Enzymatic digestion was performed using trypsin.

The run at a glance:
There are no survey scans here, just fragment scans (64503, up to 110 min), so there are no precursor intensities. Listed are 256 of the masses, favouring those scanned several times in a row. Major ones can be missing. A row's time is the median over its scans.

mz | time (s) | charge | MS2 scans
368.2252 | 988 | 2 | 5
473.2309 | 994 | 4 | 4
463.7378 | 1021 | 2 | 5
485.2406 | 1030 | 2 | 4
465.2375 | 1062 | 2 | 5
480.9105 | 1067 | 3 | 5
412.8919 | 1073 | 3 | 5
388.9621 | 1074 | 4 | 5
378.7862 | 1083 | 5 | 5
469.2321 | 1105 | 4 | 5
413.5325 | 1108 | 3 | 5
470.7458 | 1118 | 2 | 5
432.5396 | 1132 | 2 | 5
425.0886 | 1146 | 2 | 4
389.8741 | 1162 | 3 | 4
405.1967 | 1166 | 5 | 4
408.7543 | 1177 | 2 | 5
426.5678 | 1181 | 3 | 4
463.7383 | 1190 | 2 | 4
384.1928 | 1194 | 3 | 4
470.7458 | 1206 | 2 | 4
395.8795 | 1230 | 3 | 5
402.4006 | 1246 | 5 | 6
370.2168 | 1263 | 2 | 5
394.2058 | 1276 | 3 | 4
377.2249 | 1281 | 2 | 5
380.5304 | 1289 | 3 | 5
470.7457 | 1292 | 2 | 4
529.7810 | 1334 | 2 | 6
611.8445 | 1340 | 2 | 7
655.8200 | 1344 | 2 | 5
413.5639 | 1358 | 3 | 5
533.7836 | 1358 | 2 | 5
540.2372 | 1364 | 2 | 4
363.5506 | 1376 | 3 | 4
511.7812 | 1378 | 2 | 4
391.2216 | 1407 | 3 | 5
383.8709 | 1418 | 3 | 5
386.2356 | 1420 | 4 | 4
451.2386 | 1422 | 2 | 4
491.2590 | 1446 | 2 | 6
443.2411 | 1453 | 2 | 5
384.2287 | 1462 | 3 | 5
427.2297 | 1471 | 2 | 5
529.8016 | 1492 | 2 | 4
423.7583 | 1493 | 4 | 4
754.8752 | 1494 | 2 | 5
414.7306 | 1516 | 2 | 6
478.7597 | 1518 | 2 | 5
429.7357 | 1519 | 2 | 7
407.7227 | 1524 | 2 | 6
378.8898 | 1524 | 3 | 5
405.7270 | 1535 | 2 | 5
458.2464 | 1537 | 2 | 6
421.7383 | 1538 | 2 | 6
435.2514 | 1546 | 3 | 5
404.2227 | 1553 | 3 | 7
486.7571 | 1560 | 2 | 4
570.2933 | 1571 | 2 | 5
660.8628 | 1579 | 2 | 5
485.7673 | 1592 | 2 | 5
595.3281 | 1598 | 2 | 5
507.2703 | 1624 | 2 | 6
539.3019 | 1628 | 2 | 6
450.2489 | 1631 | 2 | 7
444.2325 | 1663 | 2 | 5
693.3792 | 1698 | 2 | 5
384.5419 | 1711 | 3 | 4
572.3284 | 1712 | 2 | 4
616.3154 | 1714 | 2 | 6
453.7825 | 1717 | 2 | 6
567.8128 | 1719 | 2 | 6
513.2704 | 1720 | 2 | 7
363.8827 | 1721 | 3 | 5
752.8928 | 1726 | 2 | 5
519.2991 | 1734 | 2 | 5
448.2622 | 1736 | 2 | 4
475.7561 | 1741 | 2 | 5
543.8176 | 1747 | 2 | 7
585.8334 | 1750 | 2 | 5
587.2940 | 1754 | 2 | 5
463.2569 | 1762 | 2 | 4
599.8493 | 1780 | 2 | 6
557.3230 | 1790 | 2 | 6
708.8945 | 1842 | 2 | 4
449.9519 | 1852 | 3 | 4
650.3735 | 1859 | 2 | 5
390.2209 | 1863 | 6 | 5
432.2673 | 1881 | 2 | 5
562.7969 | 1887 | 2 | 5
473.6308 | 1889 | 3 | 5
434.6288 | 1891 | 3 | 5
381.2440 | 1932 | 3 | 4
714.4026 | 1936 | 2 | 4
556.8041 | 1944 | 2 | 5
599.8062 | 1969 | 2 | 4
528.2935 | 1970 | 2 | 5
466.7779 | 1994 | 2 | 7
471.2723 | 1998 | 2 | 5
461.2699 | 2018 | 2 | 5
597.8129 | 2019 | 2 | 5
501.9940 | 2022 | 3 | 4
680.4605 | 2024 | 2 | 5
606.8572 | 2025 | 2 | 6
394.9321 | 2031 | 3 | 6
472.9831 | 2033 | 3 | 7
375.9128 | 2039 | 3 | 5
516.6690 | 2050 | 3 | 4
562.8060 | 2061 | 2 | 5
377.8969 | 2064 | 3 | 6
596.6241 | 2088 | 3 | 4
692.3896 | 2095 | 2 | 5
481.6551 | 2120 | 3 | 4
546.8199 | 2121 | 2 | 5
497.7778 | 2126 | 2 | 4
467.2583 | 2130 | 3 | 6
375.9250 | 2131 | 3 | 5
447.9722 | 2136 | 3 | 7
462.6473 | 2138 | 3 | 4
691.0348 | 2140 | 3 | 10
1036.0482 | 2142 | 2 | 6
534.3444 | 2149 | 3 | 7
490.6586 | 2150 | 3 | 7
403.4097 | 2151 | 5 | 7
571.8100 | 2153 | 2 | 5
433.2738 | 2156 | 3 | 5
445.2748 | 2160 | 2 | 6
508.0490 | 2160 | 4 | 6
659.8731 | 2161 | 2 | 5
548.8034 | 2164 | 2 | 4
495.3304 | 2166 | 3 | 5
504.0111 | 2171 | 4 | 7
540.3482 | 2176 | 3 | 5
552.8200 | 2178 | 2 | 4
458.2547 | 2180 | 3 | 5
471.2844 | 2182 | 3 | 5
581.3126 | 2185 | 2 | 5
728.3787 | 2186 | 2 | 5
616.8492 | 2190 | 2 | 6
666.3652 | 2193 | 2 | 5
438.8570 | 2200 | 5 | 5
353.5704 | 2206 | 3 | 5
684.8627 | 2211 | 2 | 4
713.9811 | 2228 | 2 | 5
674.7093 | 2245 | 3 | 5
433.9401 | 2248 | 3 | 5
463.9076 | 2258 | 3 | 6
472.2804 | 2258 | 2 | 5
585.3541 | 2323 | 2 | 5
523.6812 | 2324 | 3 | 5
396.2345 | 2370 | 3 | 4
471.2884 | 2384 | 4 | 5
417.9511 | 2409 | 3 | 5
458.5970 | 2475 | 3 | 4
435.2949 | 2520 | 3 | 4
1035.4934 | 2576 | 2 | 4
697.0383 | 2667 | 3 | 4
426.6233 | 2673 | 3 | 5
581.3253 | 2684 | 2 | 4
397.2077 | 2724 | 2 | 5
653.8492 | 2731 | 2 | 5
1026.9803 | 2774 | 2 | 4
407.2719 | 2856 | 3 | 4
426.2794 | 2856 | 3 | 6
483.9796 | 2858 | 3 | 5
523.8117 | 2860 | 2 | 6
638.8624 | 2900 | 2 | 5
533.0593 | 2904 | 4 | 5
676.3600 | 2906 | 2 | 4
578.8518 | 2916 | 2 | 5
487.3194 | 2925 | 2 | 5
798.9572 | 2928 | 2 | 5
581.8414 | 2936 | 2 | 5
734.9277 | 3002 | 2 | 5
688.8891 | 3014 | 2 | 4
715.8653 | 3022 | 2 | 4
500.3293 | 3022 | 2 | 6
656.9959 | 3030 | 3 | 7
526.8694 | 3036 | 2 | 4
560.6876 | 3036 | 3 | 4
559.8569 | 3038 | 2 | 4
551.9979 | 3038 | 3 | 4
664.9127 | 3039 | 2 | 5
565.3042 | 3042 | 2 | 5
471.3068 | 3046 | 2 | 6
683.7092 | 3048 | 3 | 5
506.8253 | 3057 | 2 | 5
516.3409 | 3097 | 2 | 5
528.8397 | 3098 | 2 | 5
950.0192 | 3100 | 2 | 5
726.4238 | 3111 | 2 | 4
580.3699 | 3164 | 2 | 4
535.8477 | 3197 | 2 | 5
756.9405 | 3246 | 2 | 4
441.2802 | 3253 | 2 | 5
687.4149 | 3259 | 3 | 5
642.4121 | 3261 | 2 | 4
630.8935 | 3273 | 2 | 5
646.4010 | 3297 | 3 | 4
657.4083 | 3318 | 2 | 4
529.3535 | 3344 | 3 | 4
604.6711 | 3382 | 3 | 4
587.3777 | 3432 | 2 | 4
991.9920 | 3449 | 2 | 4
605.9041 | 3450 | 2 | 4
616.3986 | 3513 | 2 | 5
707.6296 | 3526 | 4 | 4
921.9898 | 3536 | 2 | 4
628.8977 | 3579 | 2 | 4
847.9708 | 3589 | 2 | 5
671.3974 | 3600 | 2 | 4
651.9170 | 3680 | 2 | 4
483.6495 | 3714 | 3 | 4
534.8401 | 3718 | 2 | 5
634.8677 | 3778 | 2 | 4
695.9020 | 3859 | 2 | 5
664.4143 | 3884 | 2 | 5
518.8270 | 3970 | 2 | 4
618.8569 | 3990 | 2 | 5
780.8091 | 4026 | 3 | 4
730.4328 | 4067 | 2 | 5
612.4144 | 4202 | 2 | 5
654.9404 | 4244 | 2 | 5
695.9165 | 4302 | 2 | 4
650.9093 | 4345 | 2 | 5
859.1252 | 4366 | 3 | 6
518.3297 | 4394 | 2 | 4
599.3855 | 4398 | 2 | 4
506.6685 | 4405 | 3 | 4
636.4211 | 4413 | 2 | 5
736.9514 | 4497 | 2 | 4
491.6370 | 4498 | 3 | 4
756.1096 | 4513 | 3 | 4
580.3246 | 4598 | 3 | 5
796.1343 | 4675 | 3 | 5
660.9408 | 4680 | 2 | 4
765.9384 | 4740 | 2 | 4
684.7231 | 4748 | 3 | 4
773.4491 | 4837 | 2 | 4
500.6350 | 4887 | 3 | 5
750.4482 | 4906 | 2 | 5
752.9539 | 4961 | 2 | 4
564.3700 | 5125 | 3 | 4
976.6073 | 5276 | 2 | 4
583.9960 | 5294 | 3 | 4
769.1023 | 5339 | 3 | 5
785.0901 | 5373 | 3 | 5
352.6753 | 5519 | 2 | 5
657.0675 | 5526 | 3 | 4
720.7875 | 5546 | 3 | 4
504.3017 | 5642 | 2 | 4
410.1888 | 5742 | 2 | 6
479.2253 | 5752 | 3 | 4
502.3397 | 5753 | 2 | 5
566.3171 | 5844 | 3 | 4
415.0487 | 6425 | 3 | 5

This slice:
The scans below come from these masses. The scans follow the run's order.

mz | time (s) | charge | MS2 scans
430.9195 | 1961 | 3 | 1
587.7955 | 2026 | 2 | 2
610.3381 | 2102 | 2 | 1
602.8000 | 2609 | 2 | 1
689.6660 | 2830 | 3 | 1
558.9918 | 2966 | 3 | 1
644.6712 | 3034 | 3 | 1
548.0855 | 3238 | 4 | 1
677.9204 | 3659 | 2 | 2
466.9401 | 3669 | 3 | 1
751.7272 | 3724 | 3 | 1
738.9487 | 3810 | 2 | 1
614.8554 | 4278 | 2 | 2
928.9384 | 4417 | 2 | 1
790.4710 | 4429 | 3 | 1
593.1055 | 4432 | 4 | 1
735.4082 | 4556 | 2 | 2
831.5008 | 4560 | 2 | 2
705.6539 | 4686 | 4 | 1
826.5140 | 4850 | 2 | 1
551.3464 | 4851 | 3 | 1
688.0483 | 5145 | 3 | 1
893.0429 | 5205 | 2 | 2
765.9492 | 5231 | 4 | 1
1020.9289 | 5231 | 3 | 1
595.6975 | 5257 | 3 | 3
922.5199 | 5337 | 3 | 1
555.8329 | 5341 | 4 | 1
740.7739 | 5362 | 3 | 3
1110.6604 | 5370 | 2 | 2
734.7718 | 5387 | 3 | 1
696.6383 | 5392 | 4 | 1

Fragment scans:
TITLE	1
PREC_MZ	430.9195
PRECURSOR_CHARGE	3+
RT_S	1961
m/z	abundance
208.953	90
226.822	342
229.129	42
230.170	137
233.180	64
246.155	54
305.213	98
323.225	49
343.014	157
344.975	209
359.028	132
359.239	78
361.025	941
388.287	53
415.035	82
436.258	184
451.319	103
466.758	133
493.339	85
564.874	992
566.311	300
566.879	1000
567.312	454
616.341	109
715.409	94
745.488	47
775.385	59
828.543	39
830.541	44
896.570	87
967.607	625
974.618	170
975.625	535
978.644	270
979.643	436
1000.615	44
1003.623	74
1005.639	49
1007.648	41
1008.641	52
Peptide call: [TMTpro]-DRVQEIAR - fairly high, 85%; else none of these - very low, 15%
Fragment matches: 229.13 is y2-NH3; 246.16 is y2; 305.21 is cleaved tag; 359.24 is y3; 436.26 is y7++; 466.76 is b5++; 616.34 is y5; 715.41 is y6

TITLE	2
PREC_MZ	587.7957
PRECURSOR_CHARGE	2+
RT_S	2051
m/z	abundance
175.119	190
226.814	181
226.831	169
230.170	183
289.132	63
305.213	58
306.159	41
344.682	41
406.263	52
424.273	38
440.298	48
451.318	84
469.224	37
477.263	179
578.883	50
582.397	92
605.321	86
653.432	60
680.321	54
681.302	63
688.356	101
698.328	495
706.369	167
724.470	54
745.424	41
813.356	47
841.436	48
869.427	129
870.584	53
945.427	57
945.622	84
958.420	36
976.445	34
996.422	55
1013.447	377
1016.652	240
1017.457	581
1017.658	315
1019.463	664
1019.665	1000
Peptide call: [TMTpro]-GDQTYMR - high, 99%
Fragment matches: 175.12 is y1; 289.13 is y2-NH3; 305.21 is cleaved tag; 306.16 is y2; 469.22 is y3; 477.26 is b2; 605.32 is b3; 680.32 is y5-H2O; 681.30 is y5-NH3; 688.36 is b4-H2O; 698.33 is y5; 706.37 is b4; 813.36 is y6; 841.44 is a5; 869.43 is b5

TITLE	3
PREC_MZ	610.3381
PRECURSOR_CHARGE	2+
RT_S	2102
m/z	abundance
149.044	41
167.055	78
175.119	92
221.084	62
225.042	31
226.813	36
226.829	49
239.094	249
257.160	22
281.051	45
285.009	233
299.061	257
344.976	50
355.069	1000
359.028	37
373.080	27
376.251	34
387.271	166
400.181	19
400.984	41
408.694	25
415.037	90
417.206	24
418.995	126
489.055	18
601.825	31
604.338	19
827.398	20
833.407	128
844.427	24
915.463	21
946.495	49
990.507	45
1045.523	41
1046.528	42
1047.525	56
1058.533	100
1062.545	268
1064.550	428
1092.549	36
Peptide call: [TMTpro]-ANNNDLVR - fairly high, 90%
Fragment matches: 175.12 is y1; 257.16 is y2-NH3; 376.25 is b1; 387.27 is y3; 601.83 is parent-NH3++; 604.34 is b3; 827.40 is y7-NH3; 833.41 is b5; 844.43 is y7; 946.50 is b6

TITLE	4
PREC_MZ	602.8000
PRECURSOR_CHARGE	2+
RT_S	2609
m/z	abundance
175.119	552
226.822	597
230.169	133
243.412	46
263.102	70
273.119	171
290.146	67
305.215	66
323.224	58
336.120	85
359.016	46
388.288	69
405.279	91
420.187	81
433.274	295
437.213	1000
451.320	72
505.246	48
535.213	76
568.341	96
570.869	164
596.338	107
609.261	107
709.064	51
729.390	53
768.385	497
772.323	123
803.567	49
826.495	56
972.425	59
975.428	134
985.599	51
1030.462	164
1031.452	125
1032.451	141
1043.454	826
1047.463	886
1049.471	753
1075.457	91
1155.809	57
Peptide call: [TMTpro]-QYGDFDR - high, 98%
Fragment matches: 175.12 is y1; 263.10 is internal DF; 273.12 is y2-NH3; 290.15 is y2; 305.22 is cleaved tag; 336.12 is internal YGD; 405.28 is a1; 420.19 is y3-NH3; 433.27 is b1; 437.21 is y3; 535.21 is y4-NH3; 568.34 is a2; 596.34 is b2; 609.26 is y5; 768.39 is b4; 772.32 is y6; 1030.46 is b6

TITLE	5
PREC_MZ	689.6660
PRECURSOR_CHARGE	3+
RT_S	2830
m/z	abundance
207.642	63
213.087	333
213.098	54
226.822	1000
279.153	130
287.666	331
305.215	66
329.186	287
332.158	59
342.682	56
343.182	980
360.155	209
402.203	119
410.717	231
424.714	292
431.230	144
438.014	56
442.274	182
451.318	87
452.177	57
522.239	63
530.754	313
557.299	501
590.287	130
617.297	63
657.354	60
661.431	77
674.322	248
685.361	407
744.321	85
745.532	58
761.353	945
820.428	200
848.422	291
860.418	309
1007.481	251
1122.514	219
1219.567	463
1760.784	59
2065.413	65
Peptide call: [TMTpro]-HDQYPDFVSGGEQQR - high, 99%
Fragment matches: 213.09 is internal PD; 279.15 is b2++; 305.22 is cleaved tag; 343.18 is b3++; 360.16 is internal PDF; 424.71 is b4++; 431.23 is y3; 442.27 is b1; 522.24 is b6-NH3++; 530.75 is b6++; 557.30 is b2; 617.30 is y5; 674.32 is y6; 685.36 is b3; 744.32 is y7-NH3; 761.35 is y7; 820.43 is a4; 848.42 is b4; 860.42 is y8; 1007.48 is y9; 1122.51 is y10; 1219.57 is y11

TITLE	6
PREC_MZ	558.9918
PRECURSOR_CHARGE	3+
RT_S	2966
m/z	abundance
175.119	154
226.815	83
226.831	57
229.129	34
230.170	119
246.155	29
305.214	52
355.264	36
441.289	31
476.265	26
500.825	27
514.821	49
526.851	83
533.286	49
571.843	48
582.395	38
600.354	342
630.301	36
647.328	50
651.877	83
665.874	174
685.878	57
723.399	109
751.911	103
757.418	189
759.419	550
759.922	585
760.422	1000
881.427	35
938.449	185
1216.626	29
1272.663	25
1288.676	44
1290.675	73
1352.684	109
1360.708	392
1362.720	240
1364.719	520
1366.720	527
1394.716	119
Peptide call: [TMTpro]-K[TMTpro]GSFNGMVAR - high, 99%
Fragment matches: 175.12 is y1; 229.13 is y2-NH3; 246.16 is y2; 305.21 is cleaved tag; 441.29 is b3++; 476.27 is y4; 514.82 is b4++; 533.29 is y5; 571.84 is b5++; 600.35 is b6++; 630.30 is y6-NH3; 647.33 is y6; 665.87 is b7++; 881.43 is y8; 938.45 is y9

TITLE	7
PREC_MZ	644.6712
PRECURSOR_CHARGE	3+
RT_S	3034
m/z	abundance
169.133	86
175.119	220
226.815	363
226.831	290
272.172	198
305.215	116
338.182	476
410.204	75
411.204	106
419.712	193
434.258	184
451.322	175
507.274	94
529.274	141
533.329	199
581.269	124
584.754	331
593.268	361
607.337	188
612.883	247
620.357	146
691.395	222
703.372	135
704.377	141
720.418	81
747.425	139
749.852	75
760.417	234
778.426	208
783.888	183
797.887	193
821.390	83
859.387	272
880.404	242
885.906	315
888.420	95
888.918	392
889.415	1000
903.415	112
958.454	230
Peptide call: [TMTpro]-DSLASPVVSNEPQER - high, 99%
Fragment matches: 175.12 is y1; 305.22 is cleaved tag; 507.27 is b2; 529.27 is y4; 620.36 is b3; 691.40 is b4; 760.42 is b5-H2O; 778.43 is b5; 859.39 is y7; 958.45 is y8

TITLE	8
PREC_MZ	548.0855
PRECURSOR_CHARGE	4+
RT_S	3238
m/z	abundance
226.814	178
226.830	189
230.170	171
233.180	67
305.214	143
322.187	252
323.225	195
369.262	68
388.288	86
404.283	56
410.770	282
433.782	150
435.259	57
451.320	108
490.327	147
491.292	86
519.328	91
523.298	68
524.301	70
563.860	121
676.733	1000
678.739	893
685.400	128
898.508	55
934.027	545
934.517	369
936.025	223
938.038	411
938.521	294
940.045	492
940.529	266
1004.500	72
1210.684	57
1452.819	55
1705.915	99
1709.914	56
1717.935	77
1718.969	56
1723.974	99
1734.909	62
Peptide call: [TMTpro]-K[TMTpro]ELFQDK[TMTpro]NVR - fairly high, 90%
Fragment matches: 305.21 is cleaved tag; 369.26 is b1++; 410.77 is y4++; 433.78 is b2++; 490.33 is b3++; 563.86 is b4++; 685.40 is b6++; 1210.68 is y7; 1452.82 is y9

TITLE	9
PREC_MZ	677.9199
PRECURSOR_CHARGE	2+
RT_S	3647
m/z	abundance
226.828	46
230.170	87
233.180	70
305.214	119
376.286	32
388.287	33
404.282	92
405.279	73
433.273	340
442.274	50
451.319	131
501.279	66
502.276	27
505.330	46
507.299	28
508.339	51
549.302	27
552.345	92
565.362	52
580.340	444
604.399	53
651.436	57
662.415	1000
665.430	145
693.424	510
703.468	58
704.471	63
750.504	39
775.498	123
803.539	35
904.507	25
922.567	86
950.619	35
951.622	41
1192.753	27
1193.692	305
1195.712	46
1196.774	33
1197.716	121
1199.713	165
Peptide call: [TMTpro]-QFLPGGK[TMTpro] - high, 99%
Fragment matches: 305.21 is cleaved tag; 405.28 is a1; 433.27 is b1; 451.32 is y1; 508.34 is y2; 552.35 is a2; 565.36 is y3; 580.34 is b2; 662.42 is y4; 665.43 is a3; 693.42 is b3; 775.50 is y5; 922.57 is y6
Further peaks fit a co-eluting peptide: [TMTpro]-VTVVVTK[TMTpro], charge 2, m/z 677.45; its peaks: 505.33 is b2; 604.40 is b3; 651.44 is y3; 703.47 is b4; 750.50 is y4; 950.62 is y6

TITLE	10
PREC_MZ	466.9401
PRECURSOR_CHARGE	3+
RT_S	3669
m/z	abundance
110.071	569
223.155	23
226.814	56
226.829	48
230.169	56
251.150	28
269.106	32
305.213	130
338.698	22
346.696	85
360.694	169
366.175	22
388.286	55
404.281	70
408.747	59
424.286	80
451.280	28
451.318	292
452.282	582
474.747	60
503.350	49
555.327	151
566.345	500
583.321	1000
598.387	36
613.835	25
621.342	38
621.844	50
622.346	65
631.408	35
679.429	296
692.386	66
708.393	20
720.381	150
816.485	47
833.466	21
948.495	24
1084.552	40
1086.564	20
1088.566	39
Peptide call: [TMTpro]-TQADLDK[TMTpro] - low, 45%; else none of these - low, 55%
Fragment matches: 305.21 is cleaved tag; 451.32 is y1; 566.35 is y2; 679.43 is y3; 692.39 is a4; 720.38 is b4; 833.47 is b5; 948.50 is b6

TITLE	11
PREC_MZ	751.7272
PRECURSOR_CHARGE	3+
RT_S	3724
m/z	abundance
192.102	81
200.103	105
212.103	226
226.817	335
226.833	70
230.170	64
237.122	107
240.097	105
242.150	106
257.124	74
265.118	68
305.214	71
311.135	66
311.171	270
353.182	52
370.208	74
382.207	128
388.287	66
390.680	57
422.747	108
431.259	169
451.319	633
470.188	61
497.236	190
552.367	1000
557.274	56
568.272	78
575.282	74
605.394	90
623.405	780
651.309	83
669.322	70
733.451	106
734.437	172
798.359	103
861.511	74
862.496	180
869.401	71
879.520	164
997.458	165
Peptide call: YTPNVADATEAQIQQATK[TMTpro] - fairly high, 90%
Fragment matches: 200.10 is internal AQ; 212.10 is internal PN; 237.12 is a2; 242.15 is internal QI; 257.12 is internal QQ; 265.12 is b2; 305.21 is cleaved tag; 311.17 is internal PNV; 370.21 is internal QIQ; 382.21 is internal PNVA; 431.26 is y5-H2O++; 451.32 is y1; 497.24 is internal PNVAD; 552.37 is y2; 557.27 is b5-H2O; 568.27 is internal PNVADA; 575.28 is b5; 605.39 is y3-H2O; 623.41 is y3; 733.45 is y4-H2O; 734.44 is y4-NH3; 861.51 is y5-H2O; 862.50 is y5-NH3; 879.52 is y5

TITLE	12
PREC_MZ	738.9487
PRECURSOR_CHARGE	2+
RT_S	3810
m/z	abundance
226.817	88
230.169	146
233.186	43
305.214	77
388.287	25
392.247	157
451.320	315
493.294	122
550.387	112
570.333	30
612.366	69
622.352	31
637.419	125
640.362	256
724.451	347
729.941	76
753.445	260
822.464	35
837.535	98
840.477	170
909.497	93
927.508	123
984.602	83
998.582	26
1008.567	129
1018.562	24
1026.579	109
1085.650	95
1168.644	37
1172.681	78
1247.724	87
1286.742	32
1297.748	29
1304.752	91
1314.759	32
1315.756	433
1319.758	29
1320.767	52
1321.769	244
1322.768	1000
Peptide call: [TMTpro]-STFISSVK[TMTpro] - high, 99%
Fragment matches: 305.21 is cleaved tag; 392.25 is b1; 451.32 is y1; 493.29 is b2; 550.39 is y2; 612.37 is a3; 622.35 is b3-H2O; 637.42 is y3; 640.36 is b3; 724.45 is y4; 729.94 is parent-H2O++; 753.45 is b4; 822.46 is b5-H2O; 837.54 is y5; 840.48 is b5; 909.50 is b6-H2O; 927.51 is b6; 984.60 is y6; 998.58 is a7; 1008.57 is b7-H2O; 1026.58 is b7; 1085.65 is y7

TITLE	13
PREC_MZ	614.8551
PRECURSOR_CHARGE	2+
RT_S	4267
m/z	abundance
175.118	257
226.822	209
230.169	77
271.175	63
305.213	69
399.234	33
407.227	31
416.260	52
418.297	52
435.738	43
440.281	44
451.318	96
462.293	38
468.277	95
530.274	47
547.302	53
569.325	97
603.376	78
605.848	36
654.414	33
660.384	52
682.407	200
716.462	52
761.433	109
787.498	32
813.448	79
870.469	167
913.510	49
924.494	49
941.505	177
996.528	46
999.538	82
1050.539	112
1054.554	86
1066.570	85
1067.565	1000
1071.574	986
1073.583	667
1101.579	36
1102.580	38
Peptide call: [TMTpro]-YTLMGALR - high, 99%
Fragment matches: 175.12 is y1; 271.18 is y2-NH3; 305.21 is cleaved tag; 399.23 is y4-NH3; 416.26 is y4; 440.28 is a1; 468.28 is b1; 530.27 is y5-NH3; 547.30 is y5; 569.33 is b2; 605.85 is parent-H2O++; 654.41 is a3; 660.38 is y6; 682.41 is b3; 761.43 is y7; 813.45 is b4; 870.47 is b5; 913.51 is a6; 941.51 is b6

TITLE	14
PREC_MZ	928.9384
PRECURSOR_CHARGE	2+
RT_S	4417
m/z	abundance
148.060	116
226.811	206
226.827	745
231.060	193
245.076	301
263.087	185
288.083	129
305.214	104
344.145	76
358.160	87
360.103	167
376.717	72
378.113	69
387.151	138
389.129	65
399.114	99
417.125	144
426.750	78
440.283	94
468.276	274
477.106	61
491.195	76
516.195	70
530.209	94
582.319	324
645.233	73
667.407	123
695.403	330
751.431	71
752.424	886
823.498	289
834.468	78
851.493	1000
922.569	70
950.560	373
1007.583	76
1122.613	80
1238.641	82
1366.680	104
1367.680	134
Peptide call: [TMTpro]-YNLGVVGDDELDDE - high, 99%
Fragment matches: 148.06 is y1; 231.06 is internal DD; 245.08 is y2-H2O; 263.09 is y2; 288.08 is internal GDD; 305.21 is cleaved tag; 344.15 is internal LDD; 358.16 is internal DEL; 360.10 is y3-H2O; 378.11 is y3; 387.15 is internal VGDD; 417.13 is internal GDDE; 440.28 is a1; 468.28 is b1; 491.20 is y4; 582.32 is b2; 667.41 is a3; 695.40 is b3; 752.42 is b4; 823.50 is a5; 834.47 is b5-NH3; 851.49 is b5; 922.57 is a6; 950.56 is b6; 1007.58 is b7; 1122.61 is b8; 1366.68 is b10; 1367.68 is b10 M+1

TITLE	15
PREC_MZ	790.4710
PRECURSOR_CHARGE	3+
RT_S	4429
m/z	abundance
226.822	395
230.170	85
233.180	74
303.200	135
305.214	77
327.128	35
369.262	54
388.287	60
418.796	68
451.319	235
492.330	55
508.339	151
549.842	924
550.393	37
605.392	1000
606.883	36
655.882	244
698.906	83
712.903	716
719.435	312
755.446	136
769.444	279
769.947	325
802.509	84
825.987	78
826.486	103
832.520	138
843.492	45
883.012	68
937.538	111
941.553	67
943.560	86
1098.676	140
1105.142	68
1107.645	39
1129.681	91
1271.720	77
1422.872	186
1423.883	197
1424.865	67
Peptide call: [TMTpro]-K[TMTpro]VFDPDNIINPGK[TMTpro] - high, 99%
Fragment matches: 303.20 is y3++; 305.21 is cleaved tag; 327.13 is internal PDN; 369.26 is b1++; 418.80 is b2++; 451.32 is y1; 492.33 is b3++; 508.34 is y2; 549.84 is b4++; 605.39 is y3; 655.88 is b6++; 712.90 is b7++; 719.44 is y4; 769.44 is b8++; 769.95 is b8++ M+1; 825.99 is b9++; 826.49 is b9++ M+1; 832.52 is y5; 883.01 is b10++; 1098.68 is b4; 1271.72 is y9

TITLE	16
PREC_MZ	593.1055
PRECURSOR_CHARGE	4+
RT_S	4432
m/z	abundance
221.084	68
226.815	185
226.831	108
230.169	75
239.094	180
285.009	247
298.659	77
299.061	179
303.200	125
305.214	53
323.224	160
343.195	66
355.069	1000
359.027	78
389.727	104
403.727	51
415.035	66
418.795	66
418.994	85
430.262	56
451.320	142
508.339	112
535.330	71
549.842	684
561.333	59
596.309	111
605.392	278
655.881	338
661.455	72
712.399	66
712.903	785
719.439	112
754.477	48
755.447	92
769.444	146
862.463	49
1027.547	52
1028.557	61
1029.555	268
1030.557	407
Same neutral mass as scan 15, at another charge and at about the same time. Recurring here: scan 15's b6++, b7++, b8++, y1, y2, y3, y3++ and y4.
Peptide call: [TMTpro]-K[TMTpro]VFDPDNIINPGK[TMTpro] - high, 99%
Fragment matches: 303.20 is y3++; 305.21 is cleaved tag; 418.80 is b2++; 451.32 is y1; 508.34 is y2; 549.84 is b4++; 605.39 is y3; 655.88 is b6++; 712.90 is b7++; 719.44 is y4; 769.44 is b8++

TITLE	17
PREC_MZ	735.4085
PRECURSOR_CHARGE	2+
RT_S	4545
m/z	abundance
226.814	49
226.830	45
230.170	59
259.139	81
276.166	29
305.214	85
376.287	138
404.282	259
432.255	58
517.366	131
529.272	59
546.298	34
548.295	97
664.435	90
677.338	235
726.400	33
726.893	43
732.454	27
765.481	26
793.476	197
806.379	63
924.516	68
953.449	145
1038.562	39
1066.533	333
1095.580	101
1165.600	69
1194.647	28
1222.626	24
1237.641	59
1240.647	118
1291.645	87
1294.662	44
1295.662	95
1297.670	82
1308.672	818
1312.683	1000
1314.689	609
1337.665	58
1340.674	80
Peptide call: [TMTpro]-VLFEMNGVTR - high, 99%
Fragment matches: 259.14 is y2-NH3; 276.17 is y2; 305.21 is cleaved tag; 376.29 is a1; 404.28 is b1; 432.26 is y4; 517.37 is b2; 529.27 is y5-NH3; 546.30 is y5; 664.44 is b3; 677.34 is y6; 726.40 is parent-H2O++; 726.89 is parent-NH3++; 765.48 is a4; 793.48 is b4; 806.38 is y7; 924.52 is b5; 953.45 is y8; 1038.56 is b6; 1066.53 is y9; 1095.58 is b7; 1194.65 is b8

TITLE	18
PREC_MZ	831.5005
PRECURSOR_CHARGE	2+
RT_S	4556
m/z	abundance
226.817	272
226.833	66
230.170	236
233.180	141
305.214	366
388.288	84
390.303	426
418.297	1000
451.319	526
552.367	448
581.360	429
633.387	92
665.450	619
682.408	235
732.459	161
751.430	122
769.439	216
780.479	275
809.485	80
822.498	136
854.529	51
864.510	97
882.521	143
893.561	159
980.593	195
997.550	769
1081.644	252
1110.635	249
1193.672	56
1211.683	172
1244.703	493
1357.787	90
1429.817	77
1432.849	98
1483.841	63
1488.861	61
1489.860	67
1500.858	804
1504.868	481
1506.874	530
Peptide call: [TMTpro]-IYTSLDLTK[TMTpro] - high, 99%
Fragment matches: 305.21 is cleaved tag; 390.30 is a1; 418.30 is b1; 451.32 is y1; 552.37 is y2; 581.36 is b2; 665.45 is y3; 682.41 is b3; 751.43 is b4-H2O; 769.44 is b4; 780.48 is y4; 822.50 is parent-H2O++; 854.53 is a5; 864.51 is b5-H2O; 882.52 is b5; 893.56 is y5; 980.59 is y6; 997.55 is b6; 1081.64 is y7; 1110.64 is b7; 1193.67 is b8-H2O; 1211.68 is b8; 1244.70 is y8

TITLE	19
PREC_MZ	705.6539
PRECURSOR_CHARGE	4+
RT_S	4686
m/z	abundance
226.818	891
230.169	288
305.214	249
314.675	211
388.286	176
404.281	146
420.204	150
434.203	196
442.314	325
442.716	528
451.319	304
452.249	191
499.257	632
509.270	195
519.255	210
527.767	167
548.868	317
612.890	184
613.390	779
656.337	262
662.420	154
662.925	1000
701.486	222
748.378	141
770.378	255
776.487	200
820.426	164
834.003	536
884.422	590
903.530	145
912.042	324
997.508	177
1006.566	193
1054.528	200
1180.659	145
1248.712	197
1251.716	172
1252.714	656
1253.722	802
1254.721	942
Peptide call: [TMTpro]-M[Oxidation]GFNNLGVDNLVENVK[TMTpro]K[TMTpro] - high, 99%
Fragment matches: 305.21 is cleaved tag; 442.31 is y2++; 451.32 is y1; 452.25 is b1; 509.27 is b2; 548.87 is y4++; 613.39 is y5++; 656.34 is b3; 662.93 is y6++; 770.38 is b4; 776.49 is y8++; 820.43 is b5-CH4SO; 834.00 is y9++; 884.42 is b5; 903.53 is y11-NH3++; 912.04 is y11++; 997.51 is b6; 1054.53 is b7

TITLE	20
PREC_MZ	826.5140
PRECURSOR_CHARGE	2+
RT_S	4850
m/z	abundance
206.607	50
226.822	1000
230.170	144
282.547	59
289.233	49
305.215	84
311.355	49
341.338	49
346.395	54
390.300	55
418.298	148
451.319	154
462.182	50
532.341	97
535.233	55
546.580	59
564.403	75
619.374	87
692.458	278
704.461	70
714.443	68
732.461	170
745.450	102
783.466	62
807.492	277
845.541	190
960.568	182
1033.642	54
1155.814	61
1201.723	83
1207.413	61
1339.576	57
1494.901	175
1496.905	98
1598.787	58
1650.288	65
Peptide call: [TMTpro]-LNSLLDGALK[TMTpro] - high, 99%
Fragment matches: 305.22 is cleaved tag; 390.30 is a1; 418.30 is b1; 451.32 is y1; 532.34 is b2; 564.40 is y2; 619.37 is b3; 692.46 is y4; 704.46 is a4; 714.44 is b4-H2O; 732.46 is b4; 807.49 is y5; 845.54 is b5; 960.57 is b6

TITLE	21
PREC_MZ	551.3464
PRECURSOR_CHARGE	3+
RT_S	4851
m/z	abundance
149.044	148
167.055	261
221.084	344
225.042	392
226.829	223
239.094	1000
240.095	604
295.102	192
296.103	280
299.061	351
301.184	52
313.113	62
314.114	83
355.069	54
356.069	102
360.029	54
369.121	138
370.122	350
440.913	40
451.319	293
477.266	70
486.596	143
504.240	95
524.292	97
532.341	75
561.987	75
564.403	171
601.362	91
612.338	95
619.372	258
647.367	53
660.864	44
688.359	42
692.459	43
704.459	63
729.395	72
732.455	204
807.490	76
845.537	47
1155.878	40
The same neutral mass as scan 20, at another charge and at about the same time. Shared peaks include that scan's b2, b3, b4, b5, y1, y2, y4 and y5.
Peptide call: [TMTpro]-LNSLLDGALK[TMTpro] - high, 99%
Fragment matches: 451.32 is y1; 532.34 is b2; 564.40 is y2; 601.36 is b3-H2O; 619.37 is b3; 692.46 is y4; 704.46 is a4; 732.46 is b4; 807.49 is y5; 845.54 is b5

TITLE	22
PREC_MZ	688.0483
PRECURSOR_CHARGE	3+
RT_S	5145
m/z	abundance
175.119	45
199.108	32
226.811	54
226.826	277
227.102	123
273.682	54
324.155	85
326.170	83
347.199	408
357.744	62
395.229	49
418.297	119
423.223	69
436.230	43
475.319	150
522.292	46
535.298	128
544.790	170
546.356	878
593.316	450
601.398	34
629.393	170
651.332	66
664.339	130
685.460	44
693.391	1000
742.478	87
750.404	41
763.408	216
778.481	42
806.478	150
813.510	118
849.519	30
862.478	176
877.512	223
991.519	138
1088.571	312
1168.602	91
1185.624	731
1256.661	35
Peptide call: [TMTpro]-LGAM[Oxidation]IAPPEVVEVFNR - high, 99%
Fragment matches: 175.12 is y1; 199.11 is internal PE-CO; 227.10 is internal PE; 324.16 is internal PPE; 326.17 is internal PEV; 418.30 is b1; 423.22 is internal PPEV; 436.23 is y3; 475.32 is b2; 522.29 is internal PPEVV; 535.30 is y4; 544.79 is y9++; 546.36 is b3; 593.32 is y10++; 629.39 is b4-CH4SO; 651.33 is internal PPEVVE; 664.34 is y5; 693.39 is b4; 742.48 is b5-CH4SO; 763.41 is y6; 778.48 is a5; 806.48 is b5; 813.51 is b6-CH4SO; 849.52 is a6; 862.48 is y7; 877.51 is b6; 991.52 is y8; 1088.57 is y9; 1168.60 is y10-NH3; 1185.62 is y10; 1256.66 is y11

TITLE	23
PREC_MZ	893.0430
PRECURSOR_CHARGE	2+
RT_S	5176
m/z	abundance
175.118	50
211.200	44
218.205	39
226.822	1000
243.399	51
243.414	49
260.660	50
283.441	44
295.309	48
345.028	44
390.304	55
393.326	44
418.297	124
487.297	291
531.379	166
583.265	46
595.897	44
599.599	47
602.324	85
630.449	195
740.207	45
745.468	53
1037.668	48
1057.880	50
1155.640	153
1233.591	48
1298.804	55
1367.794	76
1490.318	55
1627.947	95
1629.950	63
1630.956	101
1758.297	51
Peptide call: [TMTpro]-ILVPLTIEDAQIR - high, 99%
Fragment matches: 175.12 is y1; 390.30 is a1; 418.30 is b1; 487.30 is y4; 531.38 is b2; 602.32 is y5; 630.45 is b3; 1155.64 is y10; 1367.79 is y12

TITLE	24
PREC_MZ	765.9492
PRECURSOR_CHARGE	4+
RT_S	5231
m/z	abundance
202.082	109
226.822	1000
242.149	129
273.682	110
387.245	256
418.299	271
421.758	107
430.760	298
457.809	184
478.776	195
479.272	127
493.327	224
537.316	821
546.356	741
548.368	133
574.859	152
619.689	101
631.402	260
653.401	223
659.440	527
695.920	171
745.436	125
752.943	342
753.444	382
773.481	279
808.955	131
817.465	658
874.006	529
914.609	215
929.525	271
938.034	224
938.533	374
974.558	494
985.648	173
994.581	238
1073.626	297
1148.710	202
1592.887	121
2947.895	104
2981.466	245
Peptide call: [TMTpro]-LQINSNVLQIENELYAPIRPK[TMTpro] - high, 99%
Fragment matches: 202.08 is internal NS; 242.15 is internal QI; 418.30 is b1; 457.81 is y5++; 493.33 is y6++; 546.36 is b2; 548.37 is y2; 574.86 is y7++; 631.40 is y8++; 659.44 is b3; 695.92 is y9++; 752.94 is y10++; 753.44 is y10++ M+1; 773.48 is b4; 808.96 is y11-NH3++; 817.47 is y11++; 874.01 is y12++; 914.61 is y5; 929.53 is y13-NH3++; 938.03 is y13++; 938.53 is y13++ M+1; 974.56 is b6; 985.65 is y6; 994.58 is y14++; 1073.63 is b7; 1148.71 is y7

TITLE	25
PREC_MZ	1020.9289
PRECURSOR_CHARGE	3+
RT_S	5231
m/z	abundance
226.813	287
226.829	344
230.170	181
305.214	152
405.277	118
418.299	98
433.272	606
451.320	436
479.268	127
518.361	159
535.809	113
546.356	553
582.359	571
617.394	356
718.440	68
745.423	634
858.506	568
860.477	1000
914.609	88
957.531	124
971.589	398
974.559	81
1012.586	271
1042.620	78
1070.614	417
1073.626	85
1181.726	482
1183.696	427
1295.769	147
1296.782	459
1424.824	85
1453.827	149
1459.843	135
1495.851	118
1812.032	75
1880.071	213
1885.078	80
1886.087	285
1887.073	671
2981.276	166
The same neutral mass as scan 24, in a different charge state and at about the same time. Shared peaks include that scan's b1, b2, b6, b7 and y5.
Peptide call: [TMTpro]-LQINSNVLQIENELYAPIRPK[TMTpro] - fairly high, 90%
Fragment matches: 305.21 is cleaved tag; 418.30 is b1; 451.32 is y1; 518.36 is a2; 546.36 is b2; 914.61 is y5; 957.53 is b6-NH3; 974.56 is b6; 1073.63 is b7
Further peaks fit a co-eluting peptide: [TMTpro]-QIAENPILLYMK[TMTpro], charge 2, m/z 1021.11; its peaks: 582.36 is y2; 617.39 is b3; 745.42 is y3; 858.51 is y4; 860.48 is b5; 971.59 is y5; 1070.61 is b7; 1181.73 is y7; 1183.70 is b8; 1295.77 is y8; 1296.78 is b9; 1459.84 is b10; 1495.85 is y10

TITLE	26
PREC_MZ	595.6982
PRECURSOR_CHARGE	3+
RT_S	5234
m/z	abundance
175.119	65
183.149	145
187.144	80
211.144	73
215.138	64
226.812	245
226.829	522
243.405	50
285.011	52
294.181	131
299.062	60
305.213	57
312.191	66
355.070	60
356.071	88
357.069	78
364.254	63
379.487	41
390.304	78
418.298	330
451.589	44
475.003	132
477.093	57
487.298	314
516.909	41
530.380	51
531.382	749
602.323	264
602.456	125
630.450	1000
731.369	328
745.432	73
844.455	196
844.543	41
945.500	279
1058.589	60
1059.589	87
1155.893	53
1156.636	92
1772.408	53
The same neutral mass as scan 23, at another charge. The peaks in common include scan 23's b1, b2, b3, y1, y4 and y5.
Peptide call: [TMTpro]-ILVPLTIEDAQIR - high, 99%
Fragment matches: 175.12 is y1; 183.15 is internal PL-CO; 187.14 is internal LT-CO; 211.14 is internal PL; 215.14 is internal LT; 294.18 is internal PLT-H2O; 305.21 is cleaved tag; 312.19 is internal PLT; 390.30 is a1; 418.30 is b1; 487.30 is y4; 531.38 is b2; 602.32 is y5; 602.46 is a3; 630.45 is b3; 731.37 is y6; 844.46 is y7; 945.50 is y8; 1058.59 is y9

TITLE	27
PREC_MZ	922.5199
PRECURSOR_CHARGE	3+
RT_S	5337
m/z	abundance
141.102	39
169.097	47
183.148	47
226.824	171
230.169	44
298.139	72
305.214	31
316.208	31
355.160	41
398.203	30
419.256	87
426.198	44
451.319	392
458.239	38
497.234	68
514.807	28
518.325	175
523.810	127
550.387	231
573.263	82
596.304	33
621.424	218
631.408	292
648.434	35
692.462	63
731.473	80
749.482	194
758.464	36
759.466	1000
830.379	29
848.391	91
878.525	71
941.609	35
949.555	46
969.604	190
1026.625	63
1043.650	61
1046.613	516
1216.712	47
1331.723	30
Peptide call: [TMTpro]-NVLQPIGW[Trp->Kynurenin]DAFGLPAEGAAVK[TMTpro] - fairly high, 85%; else none of these - very low, 15%
Fragment matches: 141.10 is internal PA-CO; 169.10 is internal PA; 298.14 is internal PAE; 305.21 is cleaved tag; 355.16 is internal PAEG; 419.26 is b1; 426.20 is internal PAEGA; 451.32 is y1; 458.24 is internal PIGW[Trp->Kynurenin]; 497.23 is internal PAEGAA; 514.81 is y8-H2O++; 518.33 is b2; 523.81 is y8++; 550.39 is y2; 573.26 is internal PIGW[Trp->Kynurenin]D; 621.42 is y3; 631.41 is b3; 692.46 is y4; 731.47 is a4; 749.48 is y5; 759.47 is b4; 878.53 is y6; 941.61 is a6; 949.56 is y7; 969.60 is b6; 1026.63 is b7; 1046.61 is y8; 1331.72 is b9

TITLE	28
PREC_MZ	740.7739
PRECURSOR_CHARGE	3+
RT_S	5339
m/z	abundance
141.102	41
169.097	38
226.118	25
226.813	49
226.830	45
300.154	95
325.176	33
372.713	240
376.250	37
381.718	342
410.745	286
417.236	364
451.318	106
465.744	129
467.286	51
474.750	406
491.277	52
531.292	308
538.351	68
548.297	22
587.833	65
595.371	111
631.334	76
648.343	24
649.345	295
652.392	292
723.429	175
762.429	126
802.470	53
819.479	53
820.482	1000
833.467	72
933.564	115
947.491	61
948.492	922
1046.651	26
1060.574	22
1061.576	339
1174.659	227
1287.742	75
Peptide call: [TMTpro]-ADGTLADLLILPAGGSK[TMTpro] - high, 99%
Fragment matches: 141.10 is internal PA-CO; 169.10 is internal PA; 226.12 is internal PAG; 300.15 is internal LAD; 376.25 is b1; 410.75 is y6++; 451.32 is y1; 467.29 is y7++; 491.28 is b2; 538.35 is y2; 548.30 is b3; 595.37 is y3; 631.33 is b4-H2O; 649.35 is b4; 652.39 is y4; 723.43 is y5; 762.43 is b5; 802.47 is y6-H2O; 820.48 is y6; 833.47 is b6; 933.56 is y7; 948.49 is b7; 1046.65 is y8; 1061.58 is b8; 1174.66 is b9; 1287.74 is b10

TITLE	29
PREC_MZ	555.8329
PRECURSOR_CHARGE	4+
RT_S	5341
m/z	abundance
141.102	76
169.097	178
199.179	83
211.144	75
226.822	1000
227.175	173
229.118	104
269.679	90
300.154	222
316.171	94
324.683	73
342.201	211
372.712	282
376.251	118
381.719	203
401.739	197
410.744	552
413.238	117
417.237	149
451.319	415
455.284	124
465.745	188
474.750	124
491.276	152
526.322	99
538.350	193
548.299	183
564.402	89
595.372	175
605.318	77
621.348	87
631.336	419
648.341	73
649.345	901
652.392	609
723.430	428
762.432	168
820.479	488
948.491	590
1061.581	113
Same neutral mass as scan 28, in a different charge state and at about the same time. Recurring here: scan 28's b8, y1, y2, y3, y4, y5, y6 and y6++.
Peptide call: [TMTpro]-ADGTLADLLILPAGGSK[TMTpro] - high, 99%
Fragment matches: 141.10 is internal PA-CO; 169.10 is internal PA; 199.18 is internal LL-CO; 211.14 is internal LP; 227.18 is internal LL; 229.12 is internal DL; 269.68 is y2++; 300.15 is internal LAD; 342.20 is internal DLL; 376.25 is b1; 401.74 is y6-H2O++; 410.74 is y6++; 413.24 is internal LADL; 451.32 is y1; 455.28 is internal DLLI; 491.28 is b2; 538.35 is y2; 548.30 is b3; 595.37 is y3; 621.35 is a4; 631.34 is b4-H2O; 649.35 is b4; 652.39 is y4; 723.43 is y5; 762.43 is b5; 820.48 is y6; 948.49 is b7; 1061.58 is b8

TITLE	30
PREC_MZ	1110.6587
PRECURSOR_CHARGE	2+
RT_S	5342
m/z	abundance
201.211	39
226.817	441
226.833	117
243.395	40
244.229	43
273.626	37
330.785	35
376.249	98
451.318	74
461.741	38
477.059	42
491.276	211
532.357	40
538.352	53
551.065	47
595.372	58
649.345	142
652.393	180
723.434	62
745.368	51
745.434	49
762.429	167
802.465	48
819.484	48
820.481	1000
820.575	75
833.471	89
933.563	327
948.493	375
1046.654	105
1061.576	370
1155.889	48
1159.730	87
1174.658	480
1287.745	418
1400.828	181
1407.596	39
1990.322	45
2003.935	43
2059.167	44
The same neutral mass as scan 29, at another charge and at about the same time. Recurring here: that scan's b7, b8, y1, y2, y3, y4, y5 and y6.
Peptide call: [TMTpro]-ADGTLADLLILPAGGSK[TMTpro] - high, 99%
Fragment matches: 376.25 is b1; 451.32 is y1; 491.28 is b2; 538.35 is y2; 595.37 is y3; 649.35 is b4; 652.39 is y4; 723.43 is y5; 762.43 is b5; 802.47 is y6-H2O; 820.48 is y6; 833.47 is b6; 933.56 is y7; 948.49 is b7; 1046.65 is y8; 1061.58 is b8; 1159.73 is y9; 1174.66 is b9; 1287.75 is b10; 1400.83 is b11

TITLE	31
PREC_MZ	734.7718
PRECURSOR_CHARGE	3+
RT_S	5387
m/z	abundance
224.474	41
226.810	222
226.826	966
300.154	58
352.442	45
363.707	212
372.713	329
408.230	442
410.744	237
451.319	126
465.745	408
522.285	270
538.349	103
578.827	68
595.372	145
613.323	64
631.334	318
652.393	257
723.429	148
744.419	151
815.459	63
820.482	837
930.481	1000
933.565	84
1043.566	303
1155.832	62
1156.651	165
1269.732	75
Compared with scan 28, this peptide measures about 18.01 Da lighter. The peaks in common include that scan's y1, y2, y3, y4, y5, y6, y6++ and y7. Shifted by that mass: scan 28's b4 to 631.33, b5 to 744.42, b6 to 815.46, b7 to 930.48, b8 to 1043.57.
Peptide call: [TMTpro]-AD[Dehydrated]GTLADLLILPAGGSK[TMTpro] - low, 50%; else [TMTpro]-ADGT[Dehydrated]LADLLILPAGGSK[TMTpro] - very low, 35%; else none of these - very low, 15%
Fragment matches for the leading candidate: 300.15 is internal LAD; 410.74 is y6++; 451.32 is y1; 538.35 is y2; 595.37 is y3; 613.32 is b4-H2O; 631.33 is b4; 652.39 is y4; 723.43 is y5; 744.42 is b5; 815.46 is b6; 820.48 is y6; 930.48 is b7; 933.57 is y7; 1043.57 is b8; 1156.65 is b9; 1269.73 is b10

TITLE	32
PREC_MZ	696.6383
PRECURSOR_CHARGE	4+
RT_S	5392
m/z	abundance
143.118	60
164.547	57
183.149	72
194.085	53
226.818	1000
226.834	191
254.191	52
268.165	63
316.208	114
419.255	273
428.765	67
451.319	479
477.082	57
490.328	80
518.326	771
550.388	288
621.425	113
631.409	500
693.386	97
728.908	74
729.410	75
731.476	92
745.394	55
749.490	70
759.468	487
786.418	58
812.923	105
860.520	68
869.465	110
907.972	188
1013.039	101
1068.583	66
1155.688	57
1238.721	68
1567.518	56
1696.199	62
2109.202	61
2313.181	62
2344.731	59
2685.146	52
Compared with scan 27, the neutral mass is about 17.99 Da heavier. Shared peaks include that scan's b1, b2, b3, b4, y1, y2, y3 and y5.
Peptide call: [TMTpro]-NVLQPIGWDAFGLPAEGAAVK[TMTpro] plus a sodium ion in place of a proton (+21.982 Da), site not determined - fairly high, 90%
Fragment matches: 268.17 is internal PIG; 419.26 is b1; 451.32 is y1; 490.33 is a2; 518.33 is b2; 550.39 is y2; 621.43 is y3; 631.41 is b3; 693.39 is y11++; 728.91 is y12++; 729.41 is y12++ M+1; 731.48 is a4; 749.49 is y5; 759.47 is b4; 786.42 is y13++; 907.97 is y15++; 1013.04 is y17++

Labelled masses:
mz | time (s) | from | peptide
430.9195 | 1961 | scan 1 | [TMTpro]-DRVQEIAR
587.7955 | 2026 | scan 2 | [TMTpro]-GDQTYMR
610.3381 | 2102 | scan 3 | [TMTpro]-ANNNDLVR
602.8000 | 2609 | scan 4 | [TMTpro]-QYGDFDR
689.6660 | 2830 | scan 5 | [TMTpro]-HDQYPDFVSGGEQQR
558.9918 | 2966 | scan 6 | [TMTpro]-K[TMTpro]GSFNGMVAR
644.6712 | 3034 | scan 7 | [TMTpro]-DSLASPVVSNEPQER
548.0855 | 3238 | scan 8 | [TMTpro]-K[TMTpro]ELFQDK[TMTpro]NVR
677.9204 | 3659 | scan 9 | [TMTpro]-QFLPGGK[TMTpro]
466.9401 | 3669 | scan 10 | [TMTpro]-TQADLDK[TMTpro] (only a guess)
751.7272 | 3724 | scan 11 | YTPNVADATEAQIQQATK[TMTpro]
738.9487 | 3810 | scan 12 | [TMTpro]-STFISSVK[TMTpro]
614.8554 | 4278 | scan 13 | [TMTpro]-YTLMGALR
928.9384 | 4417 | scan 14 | [TMTpro]-YNLGVVGDDELDDE
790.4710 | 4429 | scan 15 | [TMTpro]-K[TMTpro]VFDPDNIINPGK[TMTpro]
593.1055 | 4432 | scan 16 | [TMTpro]-K[TMTpro]VFDPDNIINPGK[TMTpro]
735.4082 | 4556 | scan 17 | [TMTpro]-VLFEMNGVTR
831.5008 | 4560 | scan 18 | [TMTpro]-IYTSLDLTK[TMTpro]
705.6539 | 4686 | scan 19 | [TMTpro]-M[Oxidation]GFNNLGVDNLVENVK[TMTpro]K[TMTpro]
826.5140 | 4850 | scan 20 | [TMTpro]-LNSLLDGALK[TMTpro]
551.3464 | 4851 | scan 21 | [TMTpro]-LNSLLDGALK[TMTpro]
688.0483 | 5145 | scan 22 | [TMTpro]-LGAM[Oxidation]IAPPEVVEVFNR
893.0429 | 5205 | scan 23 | [TMTpro]-ILVPLTIEDAQIR
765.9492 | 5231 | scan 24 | [TMTpro]-LQINSNVLQIENELYAPIRPK[TMTpro]
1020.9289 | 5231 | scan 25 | [TMTpro]-LQINSNVLQIENELYAPIRPK[TMTpro]
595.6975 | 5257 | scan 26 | [TMTpro]-ILVPLTIEDAQIR
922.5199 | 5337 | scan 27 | [TMTpro]-NVLQPIGW[Trp->Kynurenin]DAFGLPAEGAAVK[TMTpro]
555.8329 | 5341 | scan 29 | [TMTpro]-ADGTLADLLILPAGGSK[TMTpro]
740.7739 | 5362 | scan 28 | [TMTpro]-ADGTLADLLILPAGGSK[TMTpro]
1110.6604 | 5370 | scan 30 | [TMTpro]-ADGTLADLLILPAGGSK[TMTpro]
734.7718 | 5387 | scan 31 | [TMTpro]-AD[Dehydrated]GTLADLLILPAGGSK[TMTpro] (site uncertain)
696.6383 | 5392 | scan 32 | [TMTpro]-NVLQPIGWDAFGLPAEGAAVK[TMTpro] plus a sodium ion in place of a proton (+21.982 Da), site not determined